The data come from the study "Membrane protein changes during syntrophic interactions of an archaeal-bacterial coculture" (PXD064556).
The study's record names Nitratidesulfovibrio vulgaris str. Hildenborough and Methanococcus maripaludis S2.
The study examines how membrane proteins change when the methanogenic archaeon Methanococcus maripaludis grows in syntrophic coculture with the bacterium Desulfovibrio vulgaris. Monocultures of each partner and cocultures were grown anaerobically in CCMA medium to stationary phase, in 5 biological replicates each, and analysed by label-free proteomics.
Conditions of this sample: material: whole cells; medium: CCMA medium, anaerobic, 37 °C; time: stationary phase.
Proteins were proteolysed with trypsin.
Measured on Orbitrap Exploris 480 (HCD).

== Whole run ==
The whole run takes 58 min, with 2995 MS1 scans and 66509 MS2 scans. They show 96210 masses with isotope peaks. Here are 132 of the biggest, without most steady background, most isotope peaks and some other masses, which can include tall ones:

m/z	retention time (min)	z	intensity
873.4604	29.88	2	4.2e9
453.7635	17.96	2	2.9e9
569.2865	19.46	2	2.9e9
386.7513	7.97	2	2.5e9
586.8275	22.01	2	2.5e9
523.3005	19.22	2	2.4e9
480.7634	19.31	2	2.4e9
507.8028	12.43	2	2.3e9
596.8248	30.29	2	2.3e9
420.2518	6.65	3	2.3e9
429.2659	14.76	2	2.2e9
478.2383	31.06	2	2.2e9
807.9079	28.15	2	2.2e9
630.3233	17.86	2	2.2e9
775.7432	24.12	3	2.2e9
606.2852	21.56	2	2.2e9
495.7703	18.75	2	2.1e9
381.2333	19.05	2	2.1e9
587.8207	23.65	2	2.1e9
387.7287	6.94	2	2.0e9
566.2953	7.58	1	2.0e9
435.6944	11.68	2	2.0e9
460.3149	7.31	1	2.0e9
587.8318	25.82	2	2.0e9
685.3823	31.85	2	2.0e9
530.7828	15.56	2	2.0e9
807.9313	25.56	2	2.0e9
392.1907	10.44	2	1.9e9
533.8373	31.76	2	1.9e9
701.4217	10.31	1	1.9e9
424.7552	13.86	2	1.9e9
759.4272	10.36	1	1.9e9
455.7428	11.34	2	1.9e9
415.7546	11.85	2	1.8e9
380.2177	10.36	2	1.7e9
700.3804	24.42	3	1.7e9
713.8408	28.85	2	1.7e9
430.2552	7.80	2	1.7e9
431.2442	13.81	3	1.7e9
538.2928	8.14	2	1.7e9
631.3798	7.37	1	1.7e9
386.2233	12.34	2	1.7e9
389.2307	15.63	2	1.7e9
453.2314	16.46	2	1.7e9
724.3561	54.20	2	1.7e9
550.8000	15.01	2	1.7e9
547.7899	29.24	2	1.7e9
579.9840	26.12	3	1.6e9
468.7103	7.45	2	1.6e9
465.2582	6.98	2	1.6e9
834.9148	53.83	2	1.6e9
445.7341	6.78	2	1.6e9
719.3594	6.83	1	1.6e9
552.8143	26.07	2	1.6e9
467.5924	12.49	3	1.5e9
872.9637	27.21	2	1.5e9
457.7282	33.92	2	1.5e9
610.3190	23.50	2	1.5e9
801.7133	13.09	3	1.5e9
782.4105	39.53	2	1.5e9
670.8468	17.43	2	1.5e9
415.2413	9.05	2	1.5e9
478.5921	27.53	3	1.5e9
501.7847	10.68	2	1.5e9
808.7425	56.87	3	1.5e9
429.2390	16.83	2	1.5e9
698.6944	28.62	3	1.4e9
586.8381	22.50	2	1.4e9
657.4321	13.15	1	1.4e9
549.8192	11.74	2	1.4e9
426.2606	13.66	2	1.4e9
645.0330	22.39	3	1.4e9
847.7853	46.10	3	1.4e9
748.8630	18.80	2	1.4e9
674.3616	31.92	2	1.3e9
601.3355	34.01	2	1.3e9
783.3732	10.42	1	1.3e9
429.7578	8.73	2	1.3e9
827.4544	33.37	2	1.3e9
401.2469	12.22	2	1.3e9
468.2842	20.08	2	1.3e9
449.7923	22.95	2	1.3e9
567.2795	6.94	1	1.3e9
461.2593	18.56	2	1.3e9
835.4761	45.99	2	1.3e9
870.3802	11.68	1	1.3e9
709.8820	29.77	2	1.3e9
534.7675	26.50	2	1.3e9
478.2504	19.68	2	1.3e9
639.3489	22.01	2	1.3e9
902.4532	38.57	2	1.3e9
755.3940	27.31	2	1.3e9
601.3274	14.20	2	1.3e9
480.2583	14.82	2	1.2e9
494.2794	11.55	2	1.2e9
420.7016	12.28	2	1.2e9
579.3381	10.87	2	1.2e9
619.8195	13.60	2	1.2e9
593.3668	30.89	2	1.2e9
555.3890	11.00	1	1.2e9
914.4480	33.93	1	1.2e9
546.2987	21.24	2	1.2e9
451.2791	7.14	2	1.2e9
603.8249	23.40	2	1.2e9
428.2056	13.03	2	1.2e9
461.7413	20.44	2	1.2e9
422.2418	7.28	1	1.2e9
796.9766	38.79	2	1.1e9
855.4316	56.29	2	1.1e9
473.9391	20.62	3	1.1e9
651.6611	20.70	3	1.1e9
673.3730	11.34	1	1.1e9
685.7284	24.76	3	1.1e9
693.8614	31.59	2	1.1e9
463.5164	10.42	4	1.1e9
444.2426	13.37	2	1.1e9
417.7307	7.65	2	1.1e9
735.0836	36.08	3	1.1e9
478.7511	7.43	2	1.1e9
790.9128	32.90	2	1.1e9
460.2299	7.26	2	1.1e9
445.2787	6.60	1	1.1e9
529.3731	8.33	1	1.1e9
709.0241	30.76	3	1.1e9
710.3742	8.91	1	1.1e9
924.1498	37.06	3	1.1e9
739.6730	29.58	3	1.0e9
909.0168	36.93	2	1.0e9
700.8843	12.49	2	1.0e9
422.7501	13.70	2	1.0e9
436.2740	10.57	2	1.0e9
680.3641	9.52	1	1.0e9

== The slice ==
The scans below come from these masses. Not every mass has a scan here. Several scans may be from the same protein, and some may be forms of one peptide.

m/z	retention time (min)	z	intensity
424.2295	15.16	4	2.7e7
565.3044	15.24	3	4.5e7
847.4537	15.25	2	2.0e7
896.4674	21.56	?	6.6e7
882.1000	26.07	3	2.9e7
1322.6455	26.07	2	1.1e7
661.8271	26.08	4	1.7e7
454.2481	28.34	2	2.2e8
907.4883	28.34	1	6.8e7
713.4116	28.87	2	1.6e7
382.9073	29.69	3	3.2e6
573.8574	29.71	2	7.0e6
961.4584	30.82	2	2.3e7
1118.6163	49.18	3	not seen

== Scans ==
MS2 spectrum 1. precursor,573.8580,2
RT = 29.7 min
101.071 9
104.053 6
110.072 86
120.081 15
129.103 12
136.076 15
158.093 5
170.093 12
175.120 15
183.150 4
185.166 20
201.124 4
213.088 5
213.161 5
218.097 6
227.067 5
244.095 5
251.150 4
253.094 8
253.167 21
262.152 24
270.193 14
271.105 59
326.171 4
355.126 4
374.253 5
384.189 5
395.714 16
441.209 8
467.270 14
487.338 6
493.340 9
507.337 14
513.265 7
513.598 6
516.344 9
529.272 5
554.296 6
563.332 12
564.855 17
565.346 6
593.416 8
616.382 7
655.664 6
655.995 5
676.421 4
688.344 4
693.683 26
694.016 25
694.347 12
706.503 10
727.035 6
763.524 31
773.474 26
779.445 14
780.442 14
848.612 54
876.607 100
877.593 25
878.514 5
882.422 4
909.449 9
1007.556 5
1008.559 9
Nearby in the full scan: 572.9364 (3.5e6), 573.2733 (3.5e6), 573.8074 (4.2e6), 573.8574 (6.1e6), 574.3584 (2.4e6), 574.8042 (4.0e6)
Peptide call: LRPLLLGLHD [firm, 99%]
Fragment annotation: 271.105 -> y2 +HD, 384.189 -> y3 +L, 441.209 -> y4 +G, 554.296 -> y5 +L, 270.193 -> b2 +LR, 593.416 -> b5 +PLL, 706.503 -> b6 +L, 763.524 -> b7 +G, 876.607 -> b8 +L, 507.337 -> b9^2+ +H, 253.094 -> y2-H2O, 253.167 -> b2-NH3, 848.612 -> a8, 564.855 -> precursor-H2O^2+, 565.346 -> precursor-NH3^2+, 251.150 -> int LH, 110.072 -> H immonium

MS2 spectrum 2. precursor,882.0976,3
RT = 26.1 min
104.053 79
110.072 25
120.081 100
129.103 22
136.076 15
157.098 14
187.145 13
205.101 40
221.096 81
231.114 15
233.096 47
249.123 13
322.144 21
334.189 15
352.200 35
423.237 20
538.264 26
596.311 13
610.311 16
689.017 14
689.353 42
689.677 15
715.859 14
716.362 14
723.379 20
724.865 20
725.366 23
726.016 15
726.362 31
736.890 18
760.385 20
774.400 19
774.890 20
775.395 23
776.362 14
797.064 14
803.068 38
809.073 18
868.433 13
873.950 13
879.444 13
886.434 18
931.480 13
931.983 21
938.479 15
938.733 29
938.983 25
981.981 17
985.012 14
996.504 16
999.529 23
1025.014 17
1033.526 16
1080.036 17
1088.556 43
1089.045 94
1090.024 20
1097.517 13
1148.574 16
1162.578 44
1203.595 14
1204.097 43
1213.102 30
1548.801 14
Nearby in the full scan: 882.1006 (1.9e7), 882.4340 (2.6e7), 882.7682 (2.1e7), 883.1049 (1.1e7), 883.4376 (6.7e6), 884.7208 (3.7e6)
Peptide call: ITHADGKYLGYGTAVKADEGQFTMA [firm, 99%]
Fragment annotation: 221.096 -> y2 +MA, 322.144 -> y3 +T, 352.200 -> b3 +ITH, 423.237 -> b4 +A, 538.264 -> b5 +D, 723.379 -> b7 +GK, 999.529 -> b9 +YL, 610.311 -> b11^2+ +GY, 689.353 -> b13^2+ +GT, 724.865 -> b14^2+ +A, 774.400 -> b15^2+ +V, 931.480 -> b18^2+ +KAD, 334.189 -> b3-H2O, 868.433 -> b8-H2O, 715.859 -> b14-H2O^2+, 1080.036 -> b21-NH3^2+, 1203.595 -> b23-H2O^2+, 1204.097 -> b23-NH3^2+, 187.145 -> a2, 205.101 -> int TM-CO, 231.114 -> int FT-H2O, 233.096 -> int TM, 249.123 -> int FT, 104.053 -> M immonium, 110.072 -> H immonium, 120.081 -> F immonium, 136.076 -> Y immonium, 716.362 -> b14-H2O^2+ M+1, 725.366 -> b14^2+ M+1, 931.983 -> b18^2+ M+1

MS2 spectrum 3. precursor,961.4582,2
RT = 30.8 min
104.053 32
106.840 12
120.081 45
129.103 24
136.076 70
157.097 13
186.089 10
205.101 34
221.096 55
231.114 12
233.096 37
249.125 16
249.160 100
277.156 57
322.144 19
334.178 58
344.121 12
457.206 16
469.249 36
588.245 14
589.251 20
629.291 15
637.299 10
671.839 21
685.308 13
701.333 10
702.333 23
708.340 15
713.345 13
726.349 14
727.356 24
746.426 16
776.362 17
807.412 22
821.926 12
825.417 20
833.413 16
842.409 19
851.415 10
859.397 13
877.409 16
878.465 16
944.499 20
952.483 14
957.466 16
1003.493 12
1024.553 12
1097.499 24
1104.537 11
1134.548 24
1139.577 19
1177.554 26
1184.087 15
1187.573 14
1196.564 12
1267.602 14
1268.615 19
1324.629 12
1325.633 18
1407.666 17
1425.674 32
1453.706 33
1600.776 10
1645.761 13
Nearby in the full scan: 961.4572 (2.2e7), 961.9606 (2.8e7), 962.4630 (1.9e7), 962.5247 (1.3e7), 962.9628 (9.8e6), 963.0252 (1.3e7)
Compared with scan 2, this peptide measures about 722.37 Da lighter. The peaks in common include scan 2's y2 and y3. Shifted by that mass: scan 2's b9 to 277.156 (b2 here).
Peptide call: YLGYGTAVKADEGQFTMA [firm, 99%]
Fragment annotation: 221.096 -> y2 +MA, 322.144 -> y3 +T, 1097.499 -> y10, 1196.564 -> y11 +V, 1267.602 -> y12 +A, 1425.674 -> y14 +GT, 713.345 -> y14^2+, 1645.761 -> y16 +GY, 277.156 -> b2 +YL, 334.178 -> b3 +G, 726.349 -> b7, 825.417 -> b8 +V, 1024.553 -> b10 +KA, 1139.577 -> b11 +D, 1268.615 -> b12 +E, 1325.633 -> b13 +G, 1453.706 -> b14 +Q, 727.356 -> b14^2+, 1600.776 -> b15 +F, 851.415 -> b16^2+ +T, 1407.666 -> y14-H2O, 637.299 -> b6-H2O, 708.340 -> b7-H2O, 807.412 -> b8-H2O, 842.409 -> b16-H2O^2+, 249.160 -> a2, 186.089 -> int GQ, 205.101 -> int TM-CO, 231.114 -> int FT-H2O, 233.096 -> int TM, 249.125 -> int FT, 104.053 -> M immonium, 120.081 -> F immonium, 136.076 -> Y immonium

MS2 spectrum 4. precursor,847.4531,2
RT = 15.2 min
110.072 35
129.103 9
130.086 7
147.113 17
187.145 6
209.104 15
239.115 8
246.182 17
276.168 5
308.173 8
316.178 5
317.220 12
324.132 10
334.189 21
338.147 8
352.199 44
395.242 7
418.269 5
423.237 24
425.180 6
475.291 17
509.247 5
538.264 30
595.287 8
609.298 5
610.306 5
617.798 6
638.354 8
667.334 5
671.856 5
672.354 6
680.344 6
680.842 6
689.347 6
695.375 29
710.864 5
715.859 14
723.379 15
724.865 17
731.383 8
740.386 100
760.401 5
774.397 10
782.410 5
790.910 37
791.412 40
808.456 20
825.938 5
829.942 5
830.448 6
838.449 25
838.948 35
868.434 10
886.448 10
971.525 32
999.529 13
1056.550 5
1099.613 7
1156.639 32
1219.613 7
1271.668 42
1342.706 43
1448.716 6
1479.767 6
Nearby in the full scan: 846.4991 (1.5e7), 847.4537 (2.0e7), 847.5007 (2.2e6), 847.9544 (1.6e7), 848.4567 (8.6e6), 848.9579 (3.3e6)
Compared with scan 2, this peptide measures about 950.38 Da lighter. Shared peaks include that scan's b4, b5, b7, b9, b11^2+, b13^2+, b14^2+ and b15^2+.
Peptide call: ITHADGKYLGYGTAVK [firm, 99%]
Fragment annotation: 147.113 -> y1 +K, 246.182 -> y2 +V, 317.220 -> y3 +A, 418.269 -> y4 +T, 475.291 -> y5 +G, 638.354 -> y6 +Y, 695.375 -> y7 +G, 808.456 -> y8 +L, 971.525 -> y9 +Y, 1099.613 -> y10 +K, 1156.639 -> y11 +G, 1271.668 -> y12 +D, 1342.706 -> y13 +A, 671.856 -> y13^2+, 1479.767 -> y14 +H, 740.386 -> y14^2+, 790.910 -> y15^2+ +T, 352.199 -> b3 +ITH, 423.237 -> b4 +A, 538.264 -> b5 +D, 595.287 -> b6 +G, 723.379 -> b7 +K, 886.448 -> b8 +Y, 999.529 -> b9 +L, 1056.550 -> b10 +G, 1219.613 -> b11 +Y, 610.306 -> b11^2+, 689.347 -> b13^2+ +GT, 1448.716 -> b14 +A, 724.865 -> b14^2+, 774.397 -> b15^2+ +V, 129.103 -> y1-H2O, 130.086 -> y1-NH3, 731.383 -> y14-H2O^2+, 334.189 -> b3-H2O, 868.434 -> b8-H2O, 680.344 -> b13-H2O^2+, 715.859 -> b14-H2O^2+, 187.145 -> a2, 395.242 -> a4, 838.449 -> precursor-H2O^2+, 209.104 -> int HA, 239.115 -> int TH, 324.132 -> int HAD, 425.180 -> int THAD, 110.072 -> H immonium, 672.354 -> y13^2+ M+1, 680.842 -> b13-H2O^2+ M+1, 791.412 -> y15^2+ M+1, 838.948 -> precursor-H2O^2+ M+1

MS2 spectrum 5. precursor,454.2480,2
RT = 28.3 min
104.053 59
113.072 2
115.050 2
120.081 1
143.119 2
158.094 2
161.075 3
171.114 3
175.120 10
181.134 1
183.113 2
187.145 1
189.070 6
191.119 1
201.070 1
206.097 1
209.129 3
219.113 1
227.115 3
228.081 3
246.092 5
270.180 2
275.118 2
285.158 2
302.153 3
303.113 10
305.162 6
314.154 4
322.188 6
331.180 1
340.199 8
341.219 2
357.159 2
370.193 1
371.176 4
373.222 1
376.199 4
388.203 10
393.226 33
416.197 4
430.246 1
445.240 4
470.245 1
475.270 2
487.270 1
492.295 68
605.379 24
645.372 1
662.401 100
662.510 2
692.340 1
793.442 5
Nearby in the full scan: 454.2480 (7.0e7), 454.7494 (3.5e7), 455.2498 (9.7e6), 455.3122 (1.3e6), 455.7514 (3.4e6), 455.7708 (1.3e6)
Peptide call: GGMGLVAFR [firm, 99%]
Fragment annotation: 175.120 -> y1 +R, 322.188 -> y2 +F, 393.226 -> y3 +A, 492.295 -> y4 +V, 605.379 -> y5 +L, 662.401 -> y6 +G, 793.442 -> y7 +M, 115.050 -> b2 +GG, 246.092 -> b3 +M, 303.113 -> b4 +G, 416.197 -> b5 +L, 158.094 -> y1-NH3, 305.162 -> y2-NH3, 376.199 -> y3-NH3, 475.270 -> y4-NH3, 645.372 -> y6-NH3, 228.081 -> b3-H2O, 275.118 -> a4, 388.203 -> a5, 445.240 -> precursor-H2O^2+, 143.119 -> int GL-CO, 161.075 -> int GM-CO, 171.114 -> int GL, 189.070 -> int GM, 191.119 -> int AF-CO, 219.113 -> int AF, 270.180 -> int GLV, 302.153 -> int MGL, 341.219 -> int GLVA, 104.053 -> M immonium, 120.081 -> F immonium

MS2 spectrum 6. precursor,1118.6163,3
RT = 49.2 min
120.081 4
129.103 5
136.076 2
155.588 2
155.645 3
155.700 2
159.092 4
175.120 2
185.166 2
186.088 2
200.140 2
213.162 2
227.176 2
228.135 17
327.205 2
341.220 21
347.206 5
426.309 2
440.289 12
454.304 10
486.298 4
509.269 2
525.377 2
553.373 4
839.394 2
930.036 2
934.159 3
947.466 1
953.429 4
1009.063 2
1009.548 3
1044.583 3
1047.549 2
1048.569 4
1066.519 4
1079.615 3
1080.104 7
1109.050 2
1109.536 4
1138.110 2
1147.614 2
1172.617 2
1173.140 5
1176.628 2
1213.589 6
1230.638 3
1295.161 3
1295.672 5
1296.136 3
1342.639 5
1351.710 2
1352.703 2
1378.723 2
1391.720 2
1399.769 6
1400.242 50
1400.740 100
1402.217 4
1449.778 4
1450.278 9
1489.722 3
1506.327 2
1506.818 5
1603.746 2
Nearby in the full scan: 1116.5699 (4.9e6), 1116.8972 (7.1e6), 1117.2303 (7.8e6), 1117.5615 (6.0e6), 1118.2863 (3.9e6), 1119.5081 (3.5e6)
Peptide call: INILVPIEDADAAASPLVLAAPWTPPRPDATR via the M+3 peak [tentative, 60%]
Fragment annotation: 175.120 -> y1 +R, 347.206 -> y3 +AT, 228.135 -> b2 +IN, 341.220 -> b3 +I, 454.304 -> b4 +L, 553.373 -> b5 +V, 1176.628 -> b11-NH3, 200.140 -> a2, 426.309 -> a4, 525.377 -> a5, 159.092 -> W immonium

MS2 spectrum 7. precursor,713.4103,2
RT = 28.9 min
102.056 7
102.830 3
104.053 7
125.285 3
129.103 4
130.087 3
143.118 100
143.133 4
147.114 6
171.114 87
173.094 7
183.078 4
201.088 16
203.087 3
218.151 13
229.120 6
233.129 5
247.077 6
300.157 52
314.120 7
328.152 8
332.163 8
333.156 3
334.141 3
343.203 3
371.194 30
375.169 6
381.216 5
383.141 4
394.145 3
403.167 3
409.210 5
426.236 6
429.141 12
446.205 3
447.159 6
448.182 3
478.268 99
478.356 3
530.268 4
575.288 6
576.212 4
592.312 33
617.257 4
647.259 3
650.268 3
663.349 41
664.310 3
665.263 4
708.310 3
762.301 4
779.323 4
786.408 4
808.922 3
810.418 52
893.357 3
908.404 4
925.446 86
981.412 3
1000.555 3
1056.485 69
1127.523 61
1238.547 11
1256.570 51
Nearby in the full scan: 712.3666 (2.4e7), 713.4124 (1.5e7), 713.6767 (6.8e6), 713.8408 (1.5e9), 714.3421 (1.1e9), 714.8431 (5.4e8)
Peptide call: unassigned
Part of the spectrum fits: AVEAMDFANPYAK (2+, m/z 713.84): 147.114 -> y1, 171.114 -> b2, 218.151 -> y2, 300.157 -> b3, 371.194 -> b4, 381.216 -> y3, 478.268 -> y4, 592.312 -> y5, 617.257 -> b6, 663.349 -> y6, 810.418 -> y7, 925.446 -> y8, 1056.485 -> y9, 1127.523 -> y10, 1256.570 -> y11

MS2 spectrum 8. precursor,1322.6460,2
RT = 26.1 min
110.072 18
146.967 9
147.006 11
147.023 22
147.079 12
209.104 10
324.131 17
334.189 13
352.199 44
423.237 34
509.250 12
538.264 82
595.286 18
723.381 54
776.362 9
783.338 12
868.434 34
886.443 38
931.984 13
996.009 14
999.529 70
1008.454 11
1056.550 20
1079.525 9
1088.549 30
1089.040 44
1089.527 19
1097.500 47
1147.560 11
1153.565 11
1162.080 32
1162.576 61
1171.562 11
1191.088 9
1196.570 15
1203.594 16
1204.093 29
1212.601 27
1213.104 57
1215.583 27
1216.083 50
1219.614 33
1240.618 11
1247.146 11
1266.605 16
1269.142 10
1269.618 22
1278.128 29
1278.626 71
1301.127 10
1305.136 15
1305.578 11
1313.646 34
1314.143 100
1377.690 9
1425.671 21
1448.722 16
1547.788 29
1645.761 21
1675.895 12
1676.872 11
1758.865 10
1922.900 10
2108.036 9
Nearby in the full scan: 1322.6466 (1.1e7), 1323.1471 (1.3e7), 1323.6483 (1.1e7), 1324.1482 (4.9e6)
Same neutral mass as scan 2, in a different charge state and at about the same time. Recurring here: that scan's b3, b4, b5, b7 and b9.
Peptide call: ITHADGKYLGYGTAVKADEGQFTMA [firm, 99%]
Fragment annotation: 783.338 -> y7, 1097.500 -> y10 +KAD, 1196.570 -> y11 +V, 1425.671 -> y14 +GTA, 1645.761 -> y16 +GY, 1758.865 -> y17 +L, 1215.583 -> y23^2+, 352.199 -> b3 +ITH, 423.237 -> b4 +A, 538.264 -> b5 +D, 595.286 -> b6 +G, 723.381 -> b7 +K, 886.443 -> b8 +Y, 999.529 -> b9 +L, 1056.550 -> b10 +G, 1219.614 -> b11 +Y, 1377.690 -> b13 +GT, 1448.722 -> b14 +A, 1547.788 -> b15 +V, 1675.895 -> b16 +K, 996.009 -> b19^2+ +ADE, 1088.549 -> b21^2+ +GQ, 1162.080 -> b22^2+ +F, 1212.601 -> b23^2+ +T, 1278.128 -> b24^2+ +M, 334.189 -> b3-H2O, 868.434 -> b8-H2O, 1079.525 -> b21-H2O^2+, 1153.565 -> b22-NH3^2+, 1203.594 -> b23-H2O^2+, 1204.093 -> b23-NH3^2+, 1269.618 -> b24-NH3^2+, 1313.646 -> precursor-H2O^2+, 1314.143 -> precursor-NH3^2+, 209.104 -> int HA, 324.131 -> int HAD, 110.072 -> H immonium, 1162.576 -> b22^2+ M+1, 1213.104 -> b23^2+ M+1, 1216.083 -> y23^2+ M+1, 1278.626 -> b24^2+ M+1

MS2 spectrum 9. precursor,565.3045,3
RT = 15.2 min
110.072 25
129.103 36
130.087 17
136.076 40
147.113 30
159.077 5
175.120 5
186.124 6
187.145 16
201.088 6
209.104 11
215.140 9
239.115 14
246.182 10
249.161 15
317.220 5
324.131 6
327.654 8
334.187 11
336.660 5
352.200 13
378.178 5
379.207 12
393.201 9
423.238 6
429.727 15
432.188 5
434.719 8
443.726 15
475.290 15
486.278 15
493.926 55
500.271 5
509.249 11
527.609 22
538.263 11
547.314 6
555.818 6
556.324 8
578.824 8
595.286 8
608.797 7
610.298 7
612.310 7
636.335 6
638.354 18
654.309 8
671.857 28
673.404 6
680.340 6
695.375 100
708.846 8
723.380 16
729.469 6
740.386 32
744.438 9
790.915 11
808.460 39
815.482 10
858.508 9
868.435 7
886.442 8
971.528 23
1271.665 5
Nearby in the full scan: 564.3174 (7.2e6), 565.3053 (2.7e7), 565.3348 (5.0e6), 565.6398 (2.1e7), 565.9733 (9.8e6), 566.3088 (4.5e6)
Same neutral mass as scan 4, at another charge and at about the same time. Shared peaks include scan 4's y6, y7, y8, y9, y12, y13^2+, y14^2+ and y15^2+.
Peptide call: ITHADGKYLGYGTAVK [firm, 99%]
Fragment annotation: 147.113 -> y1 +K, 246.182 -> y2 +V, 317.220 -> y3 +A, 475.290 -> y5 +GT, 638.354 -> y6 +Y, 695.375 -> y7 +G, 808.460 -> y8 +L, 971.528 -> y9 +Y, 578.824 -> y11^2+ +GK, 1271.665 -> y12 +D, 636.335 -> y12^2+, 671.857 -> y13^2+ +A, 740.386 -> y14^2+ +H, 493.926 -> y14^3+, 790.915 -> y15^2+ +T, 527.609 -> y15^3+, 215.140 -> b2 +IT, 352.200 -> b3 +H, 423.238 -> b4 +A, 538.263 -> b5 +D, 595.286 -> b6 +G, 723.380 -> b7 +K, 886.442 -> b8 +Y, 443.726 -> b8^2+, 500.271 -> b9^2+ +L, 129.103 -> y1-H2O, 130.087 -> y1-NH3, 334.187 -> b3-H2O, 868.435 -> b8-H2O, 434.719 -> b8-H2O^2+, 680.340 -> b13-H2O^2+, 187.145 -> a2, 159.077 -> int GT, 186.124 -> int GK, 209.104 -> int HA, 239.115 -> int TH, 324.131 -> int HAD, 110.072 -> H immonium, 136.076 -> Y immonium

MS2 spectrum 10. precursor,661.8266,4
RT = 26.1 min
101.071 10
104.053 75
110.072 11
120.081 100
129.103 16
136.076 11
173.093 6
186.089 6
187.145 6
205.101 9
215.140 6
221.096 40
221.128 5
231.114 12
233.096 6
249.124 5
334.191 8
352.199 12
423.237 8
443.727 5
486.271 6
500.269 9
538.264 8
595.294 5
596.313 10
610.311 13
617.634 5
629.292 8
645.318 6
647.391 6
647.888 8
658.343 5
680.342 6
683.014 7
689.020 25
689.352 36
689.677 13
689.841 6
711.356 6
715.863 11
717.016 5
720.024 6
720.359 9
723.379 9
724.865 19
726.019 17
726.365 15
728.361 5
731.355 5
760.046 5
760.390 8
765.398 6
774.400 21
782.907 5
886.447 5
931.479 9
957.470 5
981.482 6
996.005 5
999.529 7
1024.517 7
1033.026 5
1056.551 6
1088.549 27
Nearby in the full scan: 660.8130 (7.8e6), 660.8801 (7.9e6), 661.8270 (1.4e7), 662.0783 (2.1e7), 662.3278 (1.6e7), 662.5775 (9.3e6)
Same neutral mass as scan 8, in a different charge state and at about the same time. Recurring here: scan 8's b4, b5, b7, b8, b9, b10, b19^2+ and b21^2+.
Peptide call: ITHADGKYLGYGTAVKADEGQFTMA [firm, 99%]
Fragment annotation: 221.096 -> y2 +MA, 215.140 -> b2 +IT, 352.199 -> b3 +H, 423.237 -> b4 +A, 538.264 -> b5 +D, 723.379 -> b7 +GK, 886.447 -> b8 +Y, 443.727 -> b8^2+, 999.529 -> b9 +L, 500.269 -> b9^2+, 1056.551 -> b10 +G, 610.311 -> b11^2+ +Y, 689.352 -> b13^2+ +GT, 724.865 -> b14^2+ +A, 774.400 -> b15^2+ +V, 931.479 -> b18^2+ +KAD, 996.005 -> b19^2+ +E, 1024.517 -> b20^2+ +G, 1088.549 -> b21^2+ +Q, 334.191 -> b3-H2O, 680.342 -> b13-H2O^2+, 715.863 -> b14-H2O^2+, 765.398 -> b15-H2O^2+, 187.145 -> a2, 173.093 -> int TA, 186.089 -> int GQ, 205.101 -> int TM-CO, 221.128 -> int FT-CO, 231.114 -> int FT-H2O, 233.096 -> int TM, 249.124 -> int FT, 101.071 -> Q immonium, 104.053 -> M immonium, 110.072 -> H immonium, 120.081 -> F immonium, 136.076 -> Y immonium

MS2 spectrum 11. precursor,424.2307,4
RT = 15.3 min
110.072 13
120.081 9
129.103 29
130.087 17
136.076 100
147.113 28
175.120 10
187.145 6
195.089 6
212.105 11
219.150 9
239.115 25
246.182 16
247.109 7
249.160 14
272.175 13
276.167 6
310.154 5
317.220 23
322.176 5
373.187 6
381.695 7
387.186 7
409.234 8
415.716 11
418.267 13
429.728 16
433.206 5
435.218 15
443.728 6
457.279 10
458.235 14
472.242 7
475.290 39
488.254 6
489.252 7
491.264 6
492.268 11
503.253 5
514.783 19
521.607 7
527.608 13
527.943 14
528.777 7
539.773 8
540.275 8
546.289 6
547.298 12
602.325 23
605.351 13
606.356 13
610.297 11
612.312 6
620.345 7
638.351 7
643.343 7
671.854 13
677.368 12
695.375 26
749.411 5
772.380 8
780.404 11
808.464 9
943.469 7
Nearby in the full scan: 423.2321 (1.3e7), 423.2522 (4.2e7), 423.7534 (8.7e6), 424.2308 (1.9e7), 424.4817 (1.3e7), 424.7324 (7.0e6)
The same neutral mass as scan 9, at another charge and at about the same time. Recurring here: that scan's y2, y3, y5, y6, y7, y8, y13^2+ and y15^3+.
Peptide call: ITHADGKYLGYGTAVK [firm, 99%]
Fragment annotation: 147.113 -> y1 +K, 246.182 -> y2 +V, 317.220 -> y3 +A, 418.267 -> y4 +T, 475.290 -> y5 +G, 638.351 -> y6 +Y, 695.375 -> y7 +G, 808.464 -> y8 +L, 671.854 -> y13^2+, 527.608 -> y15^3+ +TH, 443.728 -> b8^2+, 528.777 -> b10^2+ +LG, 129.103 -> y1-H2O, 130.087 -> y1-NH3, 457.279 -> y5-H2O, 620.345 -> y6-H2O, 677.368 -> y7-H2O, 435.218 -> b8-NH3^2+, 491.264 -> b9-H2O^2+, 187.145 -> a2, 239.115 -> int TH, 310.154 -> int THA, 110.072 -> H immonium, 136.076 -> Y immonium, 527.943 -> y15^3+ M+1

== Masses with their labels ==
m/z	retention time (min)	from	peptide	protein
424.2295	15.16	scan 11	ITHADGKYLGYGTAVK	Selenium-binding protein (Q6LXP7)
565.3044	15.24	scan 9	ITHADGKYLGYGTAVK	Selenium-binding protein (Q6LXP7)
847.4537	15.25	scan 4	ITHADGKYLGYGTAVK	Selenium-binding protein (Q6LXP7)
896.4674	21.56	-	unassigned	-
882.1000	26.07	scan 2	ITHADGKYLGYGTAVKADEGQFTMA	Selenium-binding protein (Q6LXP7)
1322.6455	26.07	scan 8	ITHADGKYLGYGTAVKADEGQFTMA	Selenium-binding protein (Q6LXP7)
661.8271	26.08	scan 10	ITHADGKYLGYGTAVKADEGQFTMA	Selenium-binding protein (Q6LXP7)
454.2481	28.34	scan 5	GGMGLVAFR	Selenium-binding protein (Q6LXP7)
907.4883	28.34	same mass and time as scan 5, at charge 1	GGMGLVAFR	Selenium-binding protein (Q6LXP7)
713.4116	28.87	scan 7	unassigned	-
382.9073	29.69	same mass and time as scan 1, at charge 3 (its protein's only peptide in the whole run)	LRPLLLGLHD	Aminotransferase class IV (Q72F53) (rests on one peptide)
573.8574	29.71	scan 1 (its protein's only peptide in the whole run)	LRPLLLGLHD	Aminotransferase class IV (Q72F53) (rests on one peptide)
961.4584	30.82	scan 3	YLGYGTAVKADEGQFTMA	Selenium-binding protein (Q6LXP7)
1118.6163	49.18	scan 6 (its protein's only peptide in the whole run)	INILVPIEDADAAASPLVLAAPWTPPRPDATR via the M+3 peak (uncertain)	Aminotransferase class IV (Q72F53), if the peptide is right (rests on one peptide)

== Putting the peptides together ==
- Scans 2, 3, 4, 5, 8, 9, 10 and 11: 4 peptides of Selenium-binding protein (MMP1302, Q6LXP7, Methanococcus maripaludis). These scans cover residues 48-81 of its 81 residues.